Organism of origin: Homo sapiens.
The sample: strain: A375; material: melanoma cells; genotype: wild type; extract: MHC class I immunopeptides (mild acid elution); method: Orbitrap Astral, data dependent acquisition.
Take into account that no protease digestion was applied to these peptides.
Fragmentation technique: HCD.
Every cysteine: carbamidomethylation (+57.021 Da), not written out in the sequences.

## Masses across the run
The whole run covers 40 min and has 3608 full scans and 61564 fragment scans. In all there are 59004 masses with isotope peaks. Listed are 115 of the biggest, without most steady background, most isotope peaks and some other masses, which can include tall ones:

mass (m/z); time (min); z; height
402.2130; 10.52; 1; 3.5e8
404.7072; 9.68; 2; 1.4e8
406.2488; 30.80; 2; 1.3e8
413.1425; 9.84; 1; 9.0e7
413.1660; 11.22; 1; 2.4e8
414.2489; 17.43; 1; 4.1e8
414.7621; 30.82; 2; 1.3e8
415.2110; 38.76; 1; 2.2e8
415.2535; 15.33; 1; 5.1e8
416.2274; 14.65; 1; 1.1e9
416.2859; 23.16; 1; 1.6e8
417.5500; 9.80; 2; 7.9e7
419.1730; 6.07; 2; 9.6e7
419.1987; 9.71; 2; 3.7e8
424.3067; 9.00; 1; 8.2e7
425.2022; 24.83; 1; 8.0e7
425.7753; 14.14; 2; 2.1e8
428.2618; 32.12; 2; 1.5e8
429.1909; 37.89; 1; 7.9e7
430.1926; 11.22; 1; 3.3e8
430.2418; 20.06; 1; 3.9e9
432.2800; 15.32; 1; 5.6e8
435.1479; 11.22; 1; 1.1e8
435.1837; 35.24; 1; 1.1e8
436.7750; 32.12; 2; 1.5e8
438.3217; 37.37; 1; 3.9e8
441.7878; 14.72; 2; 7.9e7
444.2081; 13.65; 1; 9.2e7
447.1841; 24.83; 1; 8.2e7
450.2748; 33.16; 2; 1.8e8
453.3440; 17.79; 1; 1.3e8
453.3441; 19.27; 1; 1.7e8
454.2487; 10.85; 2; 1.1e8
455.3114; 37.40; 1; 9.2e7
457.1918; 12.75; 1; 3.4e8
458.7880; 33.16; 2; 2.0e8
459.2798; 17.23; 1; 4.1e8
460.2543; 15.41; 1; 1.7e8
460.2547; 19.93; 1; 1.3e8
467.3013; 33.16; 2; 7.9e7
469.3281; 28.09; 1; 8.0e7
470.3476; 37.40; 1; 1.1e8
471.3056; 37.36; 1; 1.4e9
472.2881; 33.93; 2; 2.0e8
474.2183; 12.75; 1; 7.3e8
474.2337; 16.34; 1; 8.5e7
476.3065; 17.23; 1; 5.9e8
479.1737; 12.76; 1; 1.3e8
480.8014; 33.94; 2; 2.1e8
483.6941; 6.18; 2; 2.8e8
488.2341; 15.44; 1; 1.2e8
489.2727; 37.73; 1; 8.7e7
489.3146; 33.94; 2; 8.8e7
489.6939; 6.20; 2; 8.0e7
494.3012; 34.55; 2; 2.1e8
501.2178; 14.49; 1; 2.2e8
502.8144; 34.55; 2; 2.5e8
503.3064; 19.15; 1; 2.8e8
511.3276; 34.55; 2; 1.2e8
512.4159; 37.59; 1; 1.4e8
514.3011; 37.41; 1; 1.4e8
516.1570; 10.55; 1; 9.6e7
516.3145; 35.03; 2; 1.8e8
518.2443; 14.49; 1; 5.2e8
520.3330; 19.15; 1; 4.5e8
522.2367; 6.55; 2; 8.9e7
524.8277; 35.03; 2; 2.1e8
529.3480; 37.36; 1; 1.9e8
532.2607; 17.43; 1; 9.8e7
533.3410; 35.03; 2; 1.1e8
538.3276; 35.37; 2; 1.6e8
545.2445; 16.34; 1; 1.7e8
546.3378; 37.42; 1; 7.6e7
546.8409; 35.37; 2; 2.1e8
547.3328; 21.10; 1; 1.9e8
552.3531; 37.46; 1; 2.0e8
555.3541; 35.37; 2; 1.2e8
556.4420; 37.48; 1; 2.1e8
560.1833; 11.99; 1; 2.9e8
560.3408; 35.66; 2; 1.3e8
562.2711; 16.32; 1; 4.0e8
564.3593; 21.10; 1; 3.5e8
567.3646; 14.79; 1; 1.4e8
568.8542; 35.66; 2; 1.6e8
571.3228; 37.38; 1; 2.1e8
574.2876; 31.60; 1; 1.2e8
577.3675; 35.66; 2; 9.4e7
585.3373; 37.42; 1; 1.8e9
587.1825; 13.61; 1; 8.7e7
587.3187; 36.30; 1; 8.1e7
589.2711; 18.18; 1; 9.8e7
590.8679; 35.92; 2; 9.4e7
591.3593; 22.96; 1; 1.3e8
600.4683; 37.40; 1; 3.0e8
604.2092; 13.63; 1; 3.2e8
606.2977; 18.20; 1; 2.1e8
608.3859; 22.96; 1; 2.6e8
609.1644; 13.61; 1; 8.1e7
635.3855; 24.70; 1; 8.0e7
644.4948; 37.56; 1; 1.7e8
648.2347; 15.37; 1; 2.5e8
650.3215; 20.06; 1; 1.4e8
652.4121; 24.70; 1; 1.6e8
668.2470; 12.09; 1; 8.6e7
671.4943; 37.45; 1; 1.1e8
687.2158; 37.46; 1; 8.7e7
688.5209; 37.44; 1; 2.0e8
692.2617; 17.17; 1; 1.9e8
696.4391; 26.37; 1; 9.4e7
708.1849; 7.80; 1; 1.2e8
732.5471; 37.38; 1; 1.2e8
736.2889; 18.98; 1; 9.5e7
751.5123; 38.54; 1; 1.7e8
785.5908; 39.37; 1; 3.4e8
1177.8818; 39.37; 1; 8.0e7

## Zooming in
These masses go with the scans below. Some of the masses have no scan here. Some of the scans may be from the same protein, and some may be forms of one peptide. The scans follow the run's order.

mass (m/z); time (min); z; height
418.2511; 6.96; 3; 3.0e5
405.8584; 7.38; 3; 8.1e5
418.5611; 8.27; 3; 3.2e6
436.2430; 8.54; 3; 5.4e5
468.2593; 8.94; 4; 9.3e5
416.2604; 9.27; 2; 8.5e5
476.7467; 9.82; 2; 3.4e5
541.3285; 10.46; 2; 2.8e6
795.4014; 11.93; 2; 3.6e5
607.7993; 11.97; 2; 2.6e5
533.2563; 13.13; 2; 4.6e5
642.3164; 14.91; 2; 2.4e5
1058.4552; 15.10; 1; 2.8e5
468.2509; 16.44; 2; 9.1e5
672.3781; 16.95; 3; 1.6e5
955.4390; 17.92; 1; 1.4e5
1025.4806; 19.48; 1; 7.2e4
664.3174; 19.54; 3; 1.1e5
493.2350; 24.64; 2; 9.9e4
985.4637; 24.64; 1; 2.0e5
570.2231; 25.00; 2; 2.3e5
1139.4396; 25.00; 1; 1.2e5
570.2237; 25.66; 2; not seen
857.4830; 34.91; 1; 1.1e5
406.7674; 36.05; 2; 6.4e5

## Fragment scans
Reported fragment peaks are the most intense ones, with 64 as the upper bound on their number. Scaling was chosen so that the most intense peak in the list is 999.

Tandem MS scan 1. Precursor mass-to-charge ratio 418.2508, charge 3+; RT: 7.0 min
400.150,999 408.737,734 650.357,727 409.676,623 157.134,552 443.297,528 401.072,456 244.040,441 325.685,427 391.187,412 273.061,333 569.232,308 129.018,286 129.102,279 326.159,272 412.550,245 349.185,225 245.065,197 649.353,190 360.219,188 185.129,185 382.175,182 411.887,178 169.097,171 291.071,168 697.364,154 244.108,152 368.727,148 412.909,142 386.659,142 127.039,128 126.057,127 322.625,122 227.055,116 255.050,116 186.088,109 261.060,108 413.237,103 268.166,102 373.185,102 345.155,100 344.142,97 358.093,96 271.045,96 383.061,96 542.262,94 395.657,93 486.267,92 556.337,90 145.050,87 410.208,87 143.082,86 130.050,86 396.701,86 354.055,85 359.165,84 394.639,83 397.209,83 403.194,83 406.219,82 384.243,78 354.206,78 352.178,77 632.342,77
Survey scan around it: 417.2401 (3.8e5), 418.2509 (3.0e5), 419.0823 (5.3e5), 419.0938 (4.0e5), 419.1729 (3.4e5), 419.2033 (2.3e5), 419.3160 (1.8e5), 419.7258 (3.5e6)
Possible sequences:
* AAKSQPNIPKAK, probable
Source protein: 7-dehydrocholesterol reductase (DHCR7, Q9UBM7)
Assigned peaks:
y4 443.297
y1-H2O 129.102
b7 2+ 349.185
b7 697.364
b5 486.267
b2 143.082
b8-NH3 2+ 397.209
y7 2+ 384.243

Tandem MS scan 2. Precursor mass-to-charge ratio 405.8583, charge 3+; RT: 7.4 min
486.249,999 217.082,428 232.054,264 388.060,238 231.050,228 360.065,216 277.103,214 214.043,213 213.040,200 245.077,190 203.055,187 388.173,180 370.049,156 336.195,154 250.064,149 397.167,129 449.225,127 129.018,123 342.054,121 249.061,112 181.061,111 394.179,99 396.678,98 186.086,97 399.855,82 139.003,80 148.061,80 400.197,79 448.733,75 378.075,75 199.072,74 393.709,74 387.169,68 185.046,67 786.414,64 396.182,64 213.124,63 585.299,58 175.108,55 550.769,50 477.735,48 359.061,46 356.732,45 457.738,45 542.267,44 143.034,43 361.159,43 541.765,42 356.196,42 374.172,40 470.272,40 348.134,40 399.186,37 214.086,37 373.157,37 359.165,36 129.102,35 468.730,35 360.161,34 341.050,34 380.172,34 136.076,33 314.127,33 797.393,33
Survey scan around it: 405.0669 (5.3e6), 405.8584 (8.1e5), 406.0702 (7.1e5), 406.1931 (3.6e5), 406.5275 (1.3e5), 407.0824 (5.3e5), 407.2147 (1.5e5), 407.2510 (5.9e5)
Possible sequences: no confident match

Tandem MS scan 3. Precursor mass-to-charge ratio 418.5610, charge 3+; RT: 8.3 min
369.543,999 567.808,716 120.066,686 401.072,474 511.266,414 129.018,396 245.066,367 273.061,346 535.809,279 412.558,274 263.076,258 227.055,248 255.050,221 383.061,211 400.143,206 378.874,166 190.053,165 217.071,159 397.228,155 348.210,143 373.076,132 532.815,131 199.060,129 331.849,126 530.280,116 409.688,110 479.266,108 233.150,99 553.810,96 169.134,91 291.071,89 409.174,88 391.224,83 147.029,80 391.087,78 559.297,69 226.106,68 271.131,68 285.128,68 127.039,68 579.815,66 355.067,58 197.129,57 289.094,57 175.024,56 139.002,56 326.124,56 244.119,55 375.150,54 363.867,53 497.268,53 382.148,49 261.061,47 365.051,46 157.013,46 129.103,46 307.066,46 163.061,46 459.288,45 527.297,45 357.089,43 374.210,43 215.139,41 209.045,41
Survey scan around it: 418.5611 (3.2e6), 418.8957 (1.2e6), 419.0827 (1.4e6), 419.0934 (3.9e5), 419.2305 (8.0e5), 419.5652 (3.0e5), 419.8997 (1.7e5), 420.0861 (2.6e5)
Possible sequences:
* (ac)-M(ox)NKHQKPVLT, probable
Source protein: eIF5-mimic protein 1 (BZW2, Q9Y6E2)
Assigned peaks:
b9 2+ 567.808
y1 120.066
b8 2+ 511.266
precursor-H2O 3+ 412.558
b1 190.053
precursor-CH4SO 3+ 397.228
y9 2+ 532.815
y2 233.150
b9-NH3 2+ 559.297
b4 2+ 285.128
y2-H2O 215.139

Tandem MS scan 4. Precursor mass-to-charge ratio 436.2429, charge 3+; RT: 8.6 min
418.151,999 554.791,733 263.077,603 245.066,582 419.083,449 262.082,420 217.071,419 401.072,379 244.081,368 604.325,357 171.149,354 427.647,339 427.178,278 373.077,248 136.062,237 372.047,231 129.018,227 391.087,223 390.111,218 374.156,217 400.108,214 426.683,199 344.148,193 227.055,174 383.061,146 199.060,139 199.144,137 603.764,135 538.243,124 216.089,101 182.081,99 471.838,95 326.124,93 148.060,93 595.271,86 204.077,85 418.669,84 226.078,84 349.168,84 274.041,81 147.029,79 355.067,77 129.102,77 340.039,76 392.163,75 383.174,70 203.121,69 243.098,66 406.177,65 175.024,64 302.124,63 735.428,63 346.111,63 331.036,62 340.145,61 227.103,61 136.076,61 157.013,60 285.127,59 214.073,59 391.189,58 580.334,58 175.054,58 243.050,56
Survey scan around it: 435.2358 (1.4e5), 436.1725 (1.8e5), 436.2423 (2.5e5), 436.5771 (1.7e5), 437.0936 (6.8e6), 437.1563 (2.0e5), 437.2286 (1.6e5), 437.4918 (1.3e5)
Possible sequences:
* VVVDRKHVPEE, probable
Source protein: Bleomycin hydrolase (BLMH, Q13867)
Assigned peaks:
y9 2+ 554.791
y10 2+ 604.325
a2 171.149
y3 374.156
b2 199.144
y1 148.060
b10 2+ 580.334

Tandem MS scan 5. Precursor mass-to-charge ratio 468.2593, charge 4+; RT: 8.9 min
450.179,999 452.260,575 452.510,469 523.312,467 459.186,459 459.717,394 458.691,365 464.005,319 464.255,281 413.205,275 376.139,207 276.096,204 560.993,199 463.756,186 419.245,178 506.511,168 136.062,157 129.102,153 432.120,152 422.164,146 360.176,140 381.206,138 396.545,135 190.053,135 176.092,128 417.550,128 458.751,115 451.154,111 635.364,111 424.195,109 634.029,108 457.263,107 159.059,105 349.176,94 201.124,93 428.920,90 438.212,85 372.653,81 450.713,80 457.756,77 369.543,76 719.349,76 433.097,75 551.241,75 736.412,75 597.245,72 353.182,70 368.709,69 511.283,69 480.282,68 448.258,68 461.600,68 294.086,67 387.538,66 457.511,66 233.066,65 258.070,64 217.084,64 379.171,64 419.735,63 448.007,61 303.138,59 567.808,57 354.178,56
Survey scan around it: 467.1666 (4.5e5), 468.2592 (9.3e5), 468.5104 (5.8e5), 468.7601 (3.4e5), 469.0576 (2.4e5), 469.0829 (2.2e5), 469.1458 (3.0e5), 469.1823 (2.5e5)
Compared with scan 3, this peptide measures about 616.35 Da heavier. The peaks in common include that scan's b1 and b9 2+. Moved by the same mass: scan 3's y1 to 736.412 (y6 here).
Possible sequences:
* (ac)-M(ox)NKHQKPVLTGQRFK, uncertain
Source protein: eIF5-mimic protein 1 (BZW2, Q9Y6E2), if the peptide is right
Assigned peaks:
precursor-CH4SO 4+ 452.260
precursor-CH4SO 4+ isotope 452.510
y9 2+ 523.312
precursor-NH3 4+ 464.005
precursor-NH3 4+ isotope 464.255
b6 2+ 413.205
y14 3+ 560.993
precursor-H2O 4+ 463.756
y1-H2O 129.102
b1 190.053
y5 635.364
b4-H2O 551.241
y6 736.412
y6 2+ 368.709
y12 3+ 480.282
b9 2+ 567.808

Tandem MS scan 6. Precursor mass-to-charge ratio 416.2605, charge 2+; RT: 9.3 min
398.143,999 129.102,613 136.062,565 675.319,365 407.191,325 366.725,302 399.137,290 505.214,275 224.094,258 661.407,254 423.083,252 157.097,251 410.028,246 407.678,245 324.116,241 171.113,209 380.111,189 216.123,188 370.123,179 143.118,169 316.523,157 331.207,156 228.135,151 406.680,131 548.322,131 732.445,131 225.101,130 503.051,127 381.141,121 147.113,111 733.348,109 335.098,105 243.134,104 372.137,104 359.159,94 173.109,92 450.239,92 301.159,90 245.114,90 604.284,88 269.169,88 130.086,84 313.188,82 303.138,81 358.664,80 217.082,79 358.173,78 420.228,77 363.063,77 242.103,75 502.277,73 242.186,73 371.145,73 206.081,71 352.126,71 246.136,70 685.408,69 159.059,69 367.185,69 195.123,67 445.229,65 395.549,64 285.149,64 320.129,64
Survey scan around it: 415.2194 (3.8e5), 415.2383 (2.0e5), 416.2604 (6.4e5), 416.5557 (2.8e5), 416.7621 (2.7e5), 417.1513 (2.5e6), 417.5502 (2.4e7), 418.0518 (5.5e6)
Possible sequences:
* VAIKAMAK, secure
Source protein: Eukaryotic translation initiation factor 5A-1 (EIF5A, P63241) (or a close relative)
Assigned peaks:
y1-H2O 129.102
y7 2+ 366.725
y6 661.407
b2 171.113
a2 143.118
y6 2+ 331.207
y5 548.322
y7 732.445
y1 147.113
y1-NH3 130.086
y4 420.228
b7 685.408

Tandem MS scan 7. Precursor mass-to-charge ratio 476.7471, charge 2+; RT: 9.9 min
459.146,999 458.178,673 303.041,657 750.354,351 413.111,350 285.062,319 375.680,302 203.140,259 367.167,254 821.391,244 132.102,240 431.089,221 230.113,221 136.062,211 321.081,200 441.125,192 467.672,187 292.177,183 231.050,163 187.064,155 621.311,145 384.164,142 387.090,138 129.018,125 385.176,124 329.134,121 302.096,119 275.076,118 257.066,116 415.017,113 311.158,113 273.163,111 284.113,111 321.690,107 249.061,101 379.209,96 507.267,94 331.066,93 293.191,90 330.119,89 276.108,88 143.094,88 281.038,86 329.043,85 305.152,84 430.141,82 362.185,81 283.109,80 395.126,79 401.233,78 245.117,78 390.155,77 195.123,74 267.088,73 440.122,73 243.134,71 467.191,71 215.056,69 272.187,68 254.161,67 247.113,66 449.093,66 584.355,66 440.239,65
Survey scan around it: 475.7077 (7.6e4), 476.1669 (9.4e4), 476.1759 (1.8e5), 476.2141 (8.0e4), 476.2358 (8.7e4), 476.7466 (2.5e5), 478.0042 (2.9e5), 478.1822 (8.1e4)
Possible sequences:
* HIQQNEAL, probable
Source protein: Mitochondrial import inner membrane translocase subunit Tim9 (TIMM9, Q9Y5J7)
Assigned peaks:
b6 750.354
b6 2+ 375.680
y2 203.140
b6-NH3 2+ 367.167
b7 821.391
y1 132.102
b5 621.311
b5 2+ 311.158
b3 379.209
b4 507.267
b3-NH3 362.185

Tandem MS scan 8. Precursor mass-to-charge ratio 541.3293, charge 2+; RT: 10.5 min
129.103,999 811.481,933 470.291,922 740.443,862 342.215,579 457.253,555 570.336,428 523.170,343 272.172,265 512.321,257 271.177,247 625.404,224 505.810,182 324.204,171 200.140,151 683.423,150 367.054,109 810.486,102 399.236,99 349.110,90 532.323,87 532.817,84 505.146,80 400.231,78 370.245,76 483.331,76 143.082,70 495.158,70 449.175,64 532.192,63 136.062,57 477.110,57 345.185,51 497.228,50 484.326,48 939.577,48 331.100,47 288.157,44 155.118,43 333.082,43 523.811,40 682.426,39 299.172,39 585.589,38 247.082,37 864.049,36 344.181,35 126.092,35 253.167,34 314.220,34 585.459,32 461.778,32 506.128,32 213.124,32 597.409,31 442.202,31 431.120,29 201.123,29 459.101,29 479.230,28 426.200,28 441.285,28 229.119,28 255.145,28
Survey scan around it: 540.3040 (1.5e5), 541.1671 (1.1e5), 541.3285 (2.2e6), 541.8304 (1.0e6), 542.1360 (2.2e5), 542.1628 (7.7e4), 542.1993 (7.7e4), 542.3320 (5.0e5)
Possible sequences:
* AAKAGLLGQPR, secure
Source protein: Mitochondrial import inner membrane translocase subunit Tim9 (TIMM9, Q9Y5J7)
Assigned peaks:
y8 811.481
y9 2+ 470.291
y7 740.443
b4 342.215
y4 457.253
y5 570.336
y2 272.172
b6 512.321
b3 271.177
b7 625.404
y10 2+ 505.810
b4-H2O 324.204
internal-AK 200.140
y6 683.423
b9 810.486
b5 399.236
precursor-H2O 2+ 532.323
precursor-NH3 2+ 532.817
y3 400.231
internal-KAGL 370.245
b2 143.082
a6 484.326
y9 939.577
b8 682.426
internal-LGQ 299.172
b3-H2O 253.167
a4 314.220
y9-NH3 2+ 461.778
a7 597.409
y2-NH3 255.145

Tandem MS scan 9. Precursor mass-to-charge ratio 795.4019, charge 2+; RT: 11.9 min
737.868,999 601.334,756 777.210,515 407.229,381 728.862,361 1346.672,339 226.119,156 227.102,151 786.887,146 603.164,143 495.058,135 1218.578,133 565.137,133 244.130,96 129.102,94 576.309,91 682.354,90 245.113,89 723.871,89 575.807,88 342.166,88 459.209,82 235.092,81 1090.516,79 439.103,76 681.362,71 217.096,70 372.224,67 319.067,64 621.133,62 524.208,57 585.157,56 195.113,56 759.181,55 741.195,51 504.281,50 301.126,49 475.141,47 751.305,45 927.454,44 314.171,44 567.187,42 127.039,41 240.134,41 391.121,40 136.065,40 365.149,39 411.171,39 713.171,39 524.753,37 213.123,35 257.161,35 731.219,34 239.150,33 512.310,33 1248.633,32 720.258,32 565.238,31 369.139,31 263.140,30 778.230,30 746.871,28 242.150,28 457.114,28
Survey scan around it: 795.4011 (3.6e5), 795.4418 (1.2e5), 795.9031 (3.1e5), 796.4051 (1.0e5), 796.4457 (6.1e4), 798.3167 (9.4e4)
Possible sequences:
* (ac)-ADIQTERAYQKQP, secure
Source protein: Small ribosomal subunit protein uS17 (RPS11, P62280)
Assigned peaks:
b12 2+ 737.868
b12-H2O 2+ 728.862
b11 1346.672
y2-H2O 226.119
y2-NH3 227.102
precursor-NH3 2+ 786.887
b10 1218.578
y2 244.130
b3 342.166
b9 1090.516
y11 2+ 681.362
y3 372.224
b8 927.454
a3 314.171
y10 1248.633

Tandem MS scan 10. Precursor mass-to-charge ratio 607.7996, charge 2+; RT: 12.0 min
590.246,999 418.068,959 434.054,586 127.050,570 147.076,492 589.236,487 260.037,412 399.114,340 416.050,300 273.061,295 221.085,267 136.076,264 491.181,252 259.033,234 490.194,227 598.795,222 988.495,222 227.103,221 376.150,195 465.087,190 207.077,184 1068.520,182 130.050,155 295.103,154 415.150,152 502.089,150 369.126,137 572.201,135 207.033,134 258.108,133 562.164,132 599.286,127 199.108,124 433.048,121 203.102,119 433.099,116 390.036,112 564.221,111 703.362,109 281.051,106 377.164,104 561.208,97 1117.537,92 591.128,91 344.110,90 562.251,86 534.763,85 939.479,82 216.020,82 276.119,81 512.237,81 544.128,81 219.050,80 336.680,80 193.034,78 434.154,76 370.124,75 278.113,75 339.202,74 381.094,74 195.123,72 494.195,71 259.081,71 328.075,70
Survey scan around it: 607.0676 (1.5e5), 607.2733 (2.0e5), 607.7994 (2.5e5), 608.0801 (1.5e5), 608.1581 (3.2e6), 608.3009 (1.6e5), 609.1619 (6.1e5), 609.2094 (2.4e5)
Possible sequences:
* PEGDLGKEIEQ, secure
Source protein: Eukaryotic translation initiation factor 5A-1 (EIF5A, P63241) (or a close relative)
Assigned peaks:
y1 147.076
precursor-H2O 2+ 598.795
y9 988.495
b2 227.103
b10 1068.520
y1-NH3 130.050
y2-H2O 258.108
precursor-NH3 2+ 599.286
a2 199.108
y6 703.362
y10 1117.537
b10 2+ 534.763
b9 939.479
y2 276.119
b5 512.237

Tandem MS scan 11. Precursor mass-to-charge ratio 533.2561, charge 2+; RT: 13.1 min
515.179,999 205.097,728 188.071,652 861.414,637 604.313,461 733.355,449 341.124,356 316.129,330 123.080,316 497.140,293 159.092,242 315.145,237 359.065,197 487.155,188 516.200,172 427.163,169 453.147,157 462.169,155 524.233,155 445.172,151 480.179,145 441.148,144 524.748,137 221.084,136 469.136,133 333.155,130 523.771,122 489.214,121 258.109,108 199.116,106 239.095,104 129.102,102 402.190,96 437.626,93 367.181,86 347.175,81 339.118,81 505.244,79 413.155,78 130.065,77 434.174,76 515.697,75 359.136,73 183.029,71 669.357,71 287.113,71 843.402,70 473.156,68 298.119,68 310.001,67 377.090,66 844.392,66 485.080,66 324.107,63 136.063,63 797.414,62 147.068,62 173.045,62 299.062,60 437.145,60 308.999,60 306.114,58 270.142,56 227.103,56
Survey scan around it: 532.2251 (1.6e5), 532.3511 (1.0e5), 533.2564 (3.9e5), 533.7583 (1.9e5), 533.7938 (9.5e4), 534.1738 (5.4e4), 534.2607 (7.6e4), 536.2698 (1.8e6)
Possible sequences:
* KAM(ox)TGVEQW, secure
Source protein: T-complex protein 1 subunit gamma (CCT3, P49368)
Assigned peaks:
y1 205.097
b8 861.414
b6 604.313
b7 733.355
y2-NH3 316.129
imm(W) 159.092
y2-H2O 315.145
y3-NH3 445.172
y2 333.155
b7 2+ 367.181
b3 347.175
b5 505.244
b7-CH4SO 669.357
b8-H2O 843.402
b8-NH3 844.392
b8-CH4SO 797.414
internal-M(ox)TG 306.114

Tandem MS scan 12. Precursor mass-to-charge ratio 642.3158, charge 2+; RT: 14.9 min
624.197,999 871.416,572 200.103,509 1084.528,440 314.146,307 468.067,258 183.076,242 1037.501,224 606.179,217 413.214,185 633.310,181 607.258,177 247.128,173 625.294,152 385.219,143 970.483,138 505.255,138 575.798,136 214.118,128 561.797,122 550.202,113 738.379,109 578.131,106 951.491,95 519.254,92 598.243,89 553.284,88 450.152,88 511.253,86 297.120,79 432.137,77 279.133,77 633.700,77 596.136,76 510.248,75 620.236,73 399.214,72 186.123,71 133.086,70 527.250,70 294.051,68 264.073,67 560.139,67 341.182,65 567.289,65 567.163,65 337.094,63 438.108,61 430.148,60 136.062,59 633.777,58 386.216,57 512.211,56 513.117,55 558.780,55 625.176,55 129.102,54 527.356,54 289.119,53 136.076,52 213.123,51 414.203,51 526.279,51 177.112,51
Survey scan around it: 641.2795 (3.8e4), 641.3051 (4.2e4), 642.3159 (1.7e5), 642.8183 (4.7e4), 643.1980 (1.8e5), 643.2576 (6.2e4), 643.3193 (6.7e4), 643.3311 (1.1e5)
Possible sequences:
* AQNVGTTHDLLD, probable
Source protein: Bleomycin hydrolase (BLMH, Q13867)
Assigned peaks:
y8 871.416
b2 200.103
y10 1084.528
b3 314.146
b2-NH3 183.076
b10 1037.501
b4 413.214
precursor-H2O 2+ 633.310
y2 247.128
a4 385.219
y9 970.483
b11 2+ 575.798
internal-NV 214.118
b10 2+ 519.254
b3-NH3 297.120
b10-H2O 2+ 510.248
internal-NV-CO 186.123
b11-NH3 2+ 567.289

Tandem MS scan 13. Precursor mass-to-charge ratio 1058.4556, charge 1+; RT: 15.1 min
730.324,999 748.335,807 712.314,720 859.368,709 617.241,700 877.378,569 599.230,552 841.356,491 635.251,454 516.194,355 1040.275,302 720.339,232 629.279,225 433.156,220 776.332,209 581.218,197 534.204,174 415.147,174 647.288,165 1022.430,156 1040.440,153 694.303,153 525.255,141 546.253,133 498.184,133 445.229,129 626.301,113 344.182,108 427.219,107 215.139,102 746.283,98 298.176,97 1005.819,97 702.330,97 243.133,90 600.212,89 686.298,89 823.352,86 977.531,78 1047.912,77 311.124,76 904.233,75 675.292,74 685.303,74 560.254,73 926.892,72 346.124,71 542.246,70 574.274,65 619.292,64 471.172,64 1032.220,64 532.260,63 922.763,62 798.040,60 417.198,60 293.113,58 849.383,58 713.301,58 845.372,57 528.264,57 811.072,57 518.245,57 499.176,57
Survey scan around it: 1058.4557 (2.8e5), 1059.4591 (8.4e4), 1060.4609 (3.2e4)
Possible sequences:
* TSDETTLEY, secure
Source protein: Protein ELYS (AHCTF1, Q8WYP5)
Assigned peaks:
b7-H2O 730.324
b7 748.335
b8-H2O 859.368
b6-H2O 617.241
b8 877.378
b6 635.251
b5-H2O 516.194
a7 720.339
b4 433.156
b5 534.204
b4-H2O 415.147
precursor-H2O 1040.440
y4 525.255
internal-ETTL 445.229
y5 626.301
internal-TLE 344.182
internal-TL 215.139
internal-LE 243.133
y2 311.124
internal-DET 346.124
y2-H2O 293.113
a8 849.383

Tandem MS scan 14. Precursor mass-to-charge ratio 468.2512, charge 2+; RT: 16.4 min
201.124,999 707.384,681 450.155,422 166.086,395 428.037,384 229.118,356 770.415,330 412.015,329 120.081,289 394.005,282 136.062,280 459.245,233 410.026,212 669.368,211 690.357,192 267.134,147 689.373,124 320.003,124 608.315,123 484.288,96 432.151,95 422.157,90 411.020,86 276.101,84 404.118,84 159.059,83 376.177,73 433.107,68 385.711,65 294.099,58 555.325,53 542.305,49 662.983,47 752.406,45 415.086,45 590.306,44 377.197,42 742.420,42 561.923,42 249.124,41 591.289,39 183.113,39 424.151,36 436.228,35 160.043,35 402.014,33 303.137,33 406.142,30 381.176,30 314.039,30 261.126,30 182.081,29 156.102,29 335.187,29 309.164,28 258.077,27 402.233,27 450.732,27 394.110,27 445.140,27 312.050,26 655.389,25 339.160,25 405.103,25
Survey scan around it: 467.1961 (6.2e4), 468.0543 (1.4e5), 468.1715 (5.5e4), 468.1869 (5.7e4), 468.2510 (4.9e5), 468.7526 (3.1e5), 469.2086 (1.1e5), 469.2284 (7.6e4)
Possible sequences:
* DIVRANTF, secure
Source protein: Malate dehydrogenase, mitochondrial (MDH2, P40926)
Assigned peaks:
a2 201.124
y6 707.384
y1 166.086
b2 229.118
b7 770.415
imm(F) 120.081
precursor-H2O 2+ 459.245
b6 669.368
y6-NH3 690.357
y2 267.134
y6-H2O 689.373
y5 608.315
b4 484.288
b7 2+ 385.711
b5 555.325
b7-H2O 752.406
y5-H2O 590.306
b7-NH3 2+ 377.197
a7 742.420
y2-H2O 249.124
y5-NH3 591.289
y3 381.176
b6 2+ 335.187

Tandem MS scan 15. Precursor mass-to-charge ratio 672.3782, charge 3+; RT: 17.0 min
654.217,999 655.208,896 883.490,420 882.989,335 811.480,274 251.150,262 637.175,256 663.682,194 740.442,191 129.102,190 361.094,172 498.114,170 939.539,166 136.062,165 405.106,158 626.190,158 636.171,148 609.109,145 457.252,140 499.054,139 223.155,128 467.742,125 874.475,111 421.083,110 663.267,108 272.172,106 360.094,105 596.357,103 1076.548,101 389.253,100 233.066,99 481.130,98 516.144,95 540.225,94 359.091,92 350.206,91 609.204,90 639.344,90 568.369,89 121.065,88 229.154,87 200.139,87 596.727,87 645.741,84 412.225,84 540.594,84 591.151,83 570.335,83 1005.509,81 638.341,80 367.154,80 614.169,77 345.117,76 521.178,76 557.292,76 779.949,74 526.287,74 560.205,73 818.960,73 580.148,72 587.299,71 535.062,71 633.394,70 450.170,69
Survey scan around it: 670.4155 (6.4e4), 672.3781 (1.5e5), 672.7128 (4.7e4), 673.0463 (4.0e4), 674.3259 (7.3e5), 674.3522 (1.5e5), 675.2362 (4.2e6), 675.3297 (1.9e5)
Against scan 8, this peptide measures about 933.47 Da heavier. Shared peaks include that scan's y2, y4, y5, y7 and y8. Moved by the same mass: scan 8's b2 to 1076.548 (b10 here).
Possible sequences:
* HIQQNEALAAKAGLLGQPR, secure
Source protein: Mitochondrial import inner membrane translocase subunit Tim9 (TIMM9, Q9Y5J7)
Assigned peaks:
y17 2+ isotope 883.490
y17 2+ 882.989
y8 811.480
b2 251.150
y7 740.442
y18 2+ 939.539
y4 457.252
a2 223.155
b8 2+ 467.742
y17-NH3 2+ 874.475
y2 272.172
b10 1076.548
y5 570.335
b9 1005.509
b12 2+ 638.341
y16 2+ 818.960
y13 2+ 633.394

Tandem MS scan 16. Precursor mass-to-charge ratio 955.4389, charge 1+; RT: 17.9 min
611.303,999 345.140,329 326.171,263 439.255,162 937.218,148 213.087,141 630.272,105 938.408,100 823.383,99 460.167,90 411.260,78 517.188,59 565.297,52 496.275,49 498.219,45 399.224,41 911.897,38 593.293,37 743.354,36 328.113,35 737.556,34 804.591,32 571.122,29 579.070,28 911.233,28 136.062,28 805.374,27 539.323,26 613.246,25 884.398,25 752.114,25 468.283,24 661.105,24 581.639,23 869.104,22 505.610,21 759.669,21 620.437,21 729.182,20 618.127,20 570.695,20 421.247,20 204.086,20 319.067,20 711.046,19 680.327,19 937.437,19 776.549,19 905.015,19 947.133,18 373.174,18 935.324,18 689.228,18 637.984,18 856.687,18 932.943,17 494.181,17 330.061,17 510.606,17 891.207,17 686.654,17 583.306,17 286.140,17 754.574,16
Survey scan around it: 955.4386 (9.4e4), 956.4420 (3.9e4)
Possible sequences:
* PDLLGDPDN, secure
Source protein: Cytochrome b (MT-CYB, P00156)
Assigned peaks:
b6 611.303
y3 345.140
b3 326.171
b4 439.255
b2 213.087
y6 630.272
precursor-NH3 938.408
b8 823.383
y4 460.167
a4 411.260
y5 517.188
b5 496.275
internal-DLLG 399.224
b6-H2O 593.293
y7 743.354
internal-DPD 328.113
b8-H2O 805.374
y6-NH3 613.246
a5 468.283
b4-H2O 421.247
a6 583.306
internal-LGD 286.140

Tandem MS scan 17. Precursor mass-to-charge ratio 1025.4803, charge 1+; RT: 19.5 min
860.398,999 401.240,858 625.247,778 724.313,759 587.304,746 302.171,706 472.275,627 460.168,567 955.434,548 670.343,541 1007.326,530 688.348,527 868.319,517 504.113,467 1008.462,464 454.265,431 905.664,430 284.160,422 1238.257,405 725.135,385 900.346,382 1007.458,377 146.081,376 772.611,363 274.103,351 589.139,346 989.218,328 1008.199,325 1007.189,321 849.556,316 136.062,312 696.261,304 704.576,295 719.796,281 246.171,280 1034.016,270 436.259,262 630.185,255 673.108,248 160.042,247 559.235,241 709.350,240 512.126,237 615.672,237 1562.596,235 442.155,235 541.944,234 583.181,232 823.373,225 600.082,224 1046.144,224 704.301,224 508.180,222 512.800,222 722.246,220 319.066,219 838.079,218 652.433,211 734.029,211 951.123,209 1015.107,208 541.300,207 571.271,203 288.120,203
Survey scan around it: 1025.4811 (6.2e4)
Possible sequences:
* TTVVADTGDF, secure
Source protein: Transaldolase (TALDO1, P37837)
Assigned peaks:
b9 860.398
b4 401.240
y6 625.247
y7 724.313
b6 587.304
b3 302.171
b5 472.275
b7-H2O 670.343
b7 688.348
precursor-NH3 1008.462
b5-H2O 454.265
precursor-H2O 1007.458
internal-DTG 274.103
y8 823.373
internal-ADT 288.120

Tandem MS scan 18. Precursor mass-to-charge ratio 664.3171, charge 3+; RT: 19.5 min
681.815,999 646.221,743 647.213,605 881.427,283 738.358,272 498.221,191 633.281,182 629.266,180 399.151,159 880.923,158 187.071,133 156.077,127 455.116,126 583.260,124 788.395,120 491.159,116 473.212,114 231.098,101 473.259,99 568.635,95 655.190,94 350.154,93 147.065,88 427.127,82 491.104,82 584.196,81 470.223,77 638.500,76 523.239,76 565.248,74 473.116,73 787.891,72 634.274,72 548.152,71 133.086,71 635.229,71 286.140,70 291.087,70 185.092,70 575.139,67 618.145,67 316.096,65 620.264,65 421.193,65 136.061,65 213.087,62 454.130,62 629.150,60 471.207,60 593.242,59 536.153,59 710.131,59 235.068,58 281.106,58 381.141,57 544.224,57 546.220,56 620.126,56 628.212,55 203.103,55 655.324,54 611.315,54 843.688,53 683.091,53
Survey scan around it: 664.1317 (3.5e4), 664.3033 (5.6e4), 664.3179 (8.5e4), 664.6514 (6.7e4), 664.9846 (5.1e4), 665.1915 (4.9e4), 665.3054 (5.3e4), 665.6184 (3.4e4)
Possible sequences:
* ETGEVIPPMKEFPDQHH, probable
Source protein: NADH dehydrogenase [ubiquinone] 1 beta subcomplex subunit 6 (NDUFB6, O95139)
Assigned peaks:
y11 2+ 681.815
y15 2+ isotope 881.427
y12 2+ 738.358
b5-H2O 498.221
b4-H2O 399.151
y15 2+ 880.923
y1 156.077
y13 2+ isotope 788.395
b2 231.098
y13 2+ 787.891
internal-GEV 286.140
y3 421.193
b2-H2O 213.087
a2 203.103

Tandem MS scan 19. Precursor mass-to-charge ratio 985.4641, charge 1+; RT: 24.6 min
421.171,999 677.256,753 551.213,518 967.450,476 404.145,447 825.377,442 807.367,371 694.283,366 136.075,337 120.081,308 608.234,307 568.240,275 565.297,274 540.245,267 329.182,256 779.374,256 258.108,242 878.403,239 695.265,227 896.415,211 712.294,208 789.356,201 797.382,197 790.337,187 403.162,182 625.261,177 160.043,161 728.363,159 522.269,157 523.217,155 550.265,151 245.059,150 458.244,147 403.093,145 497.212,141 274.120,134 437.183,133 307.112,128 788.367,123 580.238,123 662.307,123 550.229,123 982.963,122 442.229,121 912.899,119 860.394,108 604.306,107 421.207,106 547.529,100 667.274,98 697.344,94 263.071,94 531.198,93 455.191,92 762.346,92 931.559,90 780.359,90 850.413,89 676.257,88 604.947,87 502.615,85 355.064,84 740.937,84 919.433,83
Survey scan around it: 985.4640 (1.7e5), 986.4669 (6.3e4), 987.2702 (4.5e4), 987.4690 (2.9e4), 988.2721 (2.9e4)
Possible sequences:
* QEYFGSLAA, secure
Source protein: Inosine triphosphate pyrophosphatase (ITPA, Q9BY32)
Assigned peaks:
b3 421.171
b4-NH3 551.213
precursor-H2O 967.450
b7 825.377
b7-H2O 807.367
b6-H2O 694.283
imm(Y) 136.075
imm(F) 120.081
b5-NH3 608.234
b4 568.240
y6 565.297
a4 540.245
internal-GSLA 329.182
b2 258.108
b8-H2O 878.403
b6-NH3 695.265
b8 896.415
b6 712.294
a7 797.382
b5 625.261
y7 728.363
b4-H2O 550.229
internal-YFGS 455.191

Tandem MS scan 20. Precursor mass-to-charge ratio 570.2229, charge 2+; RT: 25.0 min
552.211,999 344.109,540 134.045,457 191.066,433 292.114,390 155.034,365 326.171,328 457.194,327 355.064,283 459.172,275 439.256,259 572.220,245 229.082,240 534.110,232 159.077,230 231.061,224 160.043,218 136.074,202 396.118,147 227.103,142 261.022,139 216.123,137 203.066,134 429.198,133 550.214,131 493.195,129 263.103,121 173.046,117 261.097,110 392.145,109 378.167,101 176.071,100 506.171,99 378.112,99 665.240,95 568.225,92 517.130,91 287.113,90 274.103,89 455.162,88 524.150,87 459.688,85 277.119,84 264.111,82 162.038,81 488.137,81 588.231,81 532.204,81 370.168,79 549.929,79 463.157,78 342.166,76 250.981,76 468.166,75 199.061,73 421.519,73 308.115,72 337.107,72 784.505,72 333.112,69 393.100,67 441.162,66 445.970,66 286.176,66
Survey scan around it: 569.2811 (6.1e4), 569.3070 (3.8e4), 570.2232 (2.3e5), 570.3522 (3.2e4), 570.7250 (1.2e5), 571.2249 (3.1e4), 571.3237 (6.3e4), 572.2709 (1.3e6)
Possible sequences:
* (ac)-ADDLDFETGD, secure
Source protein: Eukaryotic translation initiation factor 5A-1 (EIF5A, P63241) (or a close relative)
Assigned peaks:
b3 344.109
y1 134.045
y2 191.066
y3 292.114
b4 457.194
internal-DDLD 459.172
b5 572.220
b2 229.082
a4 429.198
y5-H2O 550.214
internal-DFET 493.195
internal-DFE 392.145
internal-FET 378.167
y6-H2O 665.240
y5 568.225
y3-H2O 274.103

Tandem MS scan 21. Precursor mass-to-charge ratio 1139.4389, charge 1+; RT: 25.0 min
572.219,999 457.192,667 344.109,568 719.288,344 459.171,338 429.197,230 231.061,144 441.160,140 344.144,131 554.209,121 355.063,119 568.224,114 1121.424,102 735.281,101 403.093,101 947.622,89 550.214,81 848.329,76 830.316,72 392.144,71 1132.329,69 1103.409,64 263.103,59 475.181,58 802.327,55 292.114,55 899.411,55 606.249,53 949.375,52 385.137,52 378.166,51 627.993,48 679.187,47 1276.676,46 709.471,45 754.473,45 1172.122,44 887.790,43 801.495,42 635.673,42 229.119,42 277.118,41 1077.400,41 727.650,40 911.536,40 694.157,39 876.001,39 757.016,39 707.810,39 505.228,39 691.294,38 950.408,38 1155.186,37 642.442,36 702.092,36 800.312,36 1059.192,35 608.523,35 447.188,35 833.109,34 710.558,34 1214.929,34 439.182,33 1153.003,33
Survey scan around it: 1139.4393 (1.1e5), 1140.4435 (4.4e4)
Same neutral mass as scan 20, at another charge and at about the same time. Recurring here: scan 20's b3, b4, b5, y3 and y5.
Possible sequences:
* (ac)-ADDLDFETGD, secure
Source protein: Eukaryotic translation initiation factor 5A-1 (EIF5A, P63241) (or a close relative)
Assigned peaks:
b5 572.219
b4 457.192
b3 344.109
b6 719.288
internal-DDLD 459.171
a4 429.197
internal-DD 231.061
internal-DDL 344.144
b5-H2O 554.209
y5 568.224
precursor-H2O 1121.424
y5-H2O 550.214
b7 848.329
b7-H2O 830.316
internal-DFE 392.144
internal-DF 263.103
y3 292.114
b8 949.375
internal-FET 378.166
internal-DL 229.119
internal-FE 277.118
internal-LDFE 505.228
a6 691.294

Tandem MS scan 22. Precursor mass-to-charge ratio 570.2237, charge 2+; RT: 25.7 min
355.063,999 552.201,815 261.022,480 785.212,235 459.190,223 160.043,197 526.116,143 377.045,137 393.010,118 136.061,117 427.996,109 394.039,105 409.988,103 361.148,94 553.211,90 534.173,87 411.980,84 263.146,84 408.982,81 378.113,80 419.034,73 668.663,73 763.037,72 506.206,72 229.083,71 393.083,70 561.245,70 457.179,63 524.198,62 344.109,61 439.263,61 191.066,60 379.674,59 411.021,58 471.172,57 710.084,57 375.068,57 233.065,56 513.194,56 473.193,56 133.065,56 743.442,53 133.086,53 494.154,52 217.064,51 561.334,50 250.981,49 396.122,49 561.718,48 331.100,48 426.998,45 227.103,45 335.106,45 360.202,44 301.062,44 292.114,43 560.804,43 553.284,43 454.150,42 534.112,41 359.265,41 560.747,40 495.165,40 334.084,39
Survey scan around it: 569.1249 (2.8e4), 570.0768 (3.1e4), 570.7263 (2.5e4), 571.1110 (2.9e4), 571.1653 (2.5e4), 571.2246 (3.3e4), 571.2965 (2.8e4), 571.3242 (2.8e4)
Same precursor as scan 20. Recurring here: that scan's b2, b3, y2 and y3.
Possible sequences:
* (ac)-ADDLDFETGD, probable
Source protein: Eukaryotic translation initiation factor 5A-1 (EIF5A, P63241) (or a close relative)
Assigned peaks:
b2 229.083
b3 344.109
y2 191.066
precursor-NH3 2+ 561.718
y3 292.114

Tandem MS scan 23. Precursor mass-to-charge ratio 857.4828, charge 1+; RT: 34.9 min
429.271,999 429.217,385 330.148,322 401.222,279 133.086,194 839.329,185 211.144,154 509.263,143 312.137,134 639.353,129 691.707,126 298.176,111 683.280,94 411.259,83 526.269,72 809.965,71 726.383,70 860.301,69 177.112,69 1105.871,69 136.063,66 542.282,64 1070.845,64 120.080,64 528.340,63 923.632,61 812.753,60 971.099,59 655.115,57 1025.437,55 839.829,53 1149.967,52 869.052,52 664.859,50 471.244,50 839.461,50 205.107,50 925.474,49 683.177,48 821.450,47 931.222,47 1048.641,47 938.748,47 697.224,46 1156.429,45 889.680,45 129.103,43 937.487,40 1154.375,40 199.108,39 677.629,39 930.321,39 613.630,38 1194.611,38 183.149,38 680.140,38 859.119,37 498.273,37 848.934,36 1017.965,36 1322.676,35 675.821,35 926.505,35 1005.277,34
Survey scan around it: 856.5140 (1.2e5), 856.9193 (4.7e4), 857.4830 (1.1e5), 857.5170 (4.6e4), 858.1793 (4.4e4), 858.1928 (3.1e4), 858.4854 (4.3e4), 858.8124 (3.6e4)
Possible sequences:
* PTMVPLSL, secure
Source protein: Myc-associated zinc finger protein (MAZ, P56270)
Assigned peaks:
y4 429.271
b4 429.217
b3 330.148
a4 401.222
b6 639.353
internal-PLS 298.176
y4-H2O 411.259
b5 526.269
b7 726.383
y5 528.340
b2 199.108
a5 498.273

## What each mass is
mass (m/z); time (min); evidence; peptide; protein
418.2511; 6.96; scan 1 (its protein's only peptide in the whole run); AAKSQPNIPKAK; DHCR7 (rests on one peptide)
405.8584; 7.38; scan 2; unlabelled; -
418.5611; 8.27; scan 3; (ac)-M(ox)NKHQKPVLT; BZW2
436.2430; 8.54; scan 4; VVVDRKHVPEE; BLMH
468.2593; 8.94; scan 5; (ac)-M(ox)NKHQKPVLTGQRFK (uncertain); BZW2, if the peptide is right
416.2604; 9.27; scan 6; VAIKAMAK; EIF5A (or a close relative)
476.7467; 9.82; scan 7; HIQQNEAL; TIMM9
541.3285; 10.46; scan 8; AAKAGLLGQPR; TIMM9
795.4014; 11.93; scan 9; (ac)-ADIQTERAYQKQP; RPS11
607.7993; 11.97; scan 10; PEGDLGKEIEQ; EIF5A (or a close relative)
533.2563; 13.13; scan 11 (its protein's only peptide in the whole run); KAM(ox)TGVEQW; CCT3 (rests on one peptide)
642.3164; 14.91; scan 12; AQNVGTTHDLLD; BLMH
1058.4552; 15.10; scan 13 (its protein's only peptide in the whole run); TSDETTLEY; AHCTF1 (rests on one peptide)
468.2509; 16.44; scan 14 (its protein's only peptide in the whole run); DIVRANTF; MDH2 (rests on one peptide)
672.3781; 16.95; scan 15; HIQQNEALAAKAGLLGQPR; TIMM9
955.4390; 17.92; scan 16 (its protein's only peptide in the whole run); PDLLGDPDN; MT-CYB (rests on one peptide)
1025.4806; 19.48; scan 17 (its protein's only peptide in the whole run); TTVVADTGDF; TALDO1 (rests on one peptide)
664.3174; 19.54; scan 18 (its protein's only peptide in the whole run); ETGEVIPPMKEFPDQHH; NDUFB6 (rests on one peptide)
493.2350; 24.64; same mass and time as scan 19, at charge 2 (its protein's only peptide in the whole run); QEYFGSLAA; ITPA (rests on one peptide)
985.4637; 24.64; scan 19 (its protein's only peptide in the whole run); QEYFGSLAA; ITPA (rests on one peptide)
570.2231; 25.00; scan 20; (ac)-ADDLDFETGD; EIF5A (or a close relative)
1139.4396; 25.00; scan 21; (ac)-ADDLDFETGD; EIF5A (or a close relative)
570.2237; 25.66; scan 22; (ac)-ADDLDFETGD; EIF5A (or a close relative)
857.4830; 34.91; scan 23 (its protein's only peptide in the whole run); PTMVPLSL; MAZ (rests on one peptide)
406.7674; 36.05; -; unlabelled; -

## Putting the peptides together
- Scans 4 and 12: 2 peptides of Bleomycin hydrolase (BLMH, Q13867). These scans cover residues 27-38 and 422-432 of its 455 residues.
- Scans 6, 10, 20, 21 and 22: 3 peptides of Eukaryotic translation initiation factor 5A-1 (EIF5A, P63241). These scans cover residues 2-11, 115-125 and 147-154 of its 154 residues. Each could also come from a close relative.
- Scans 7, 8 and 15: 3 peptides of Mitochondrial import inner membrane translocase subunit Tim9 (TIMM9, Q9Y5J7). These scans cover residues 71-89 of its 89 residues.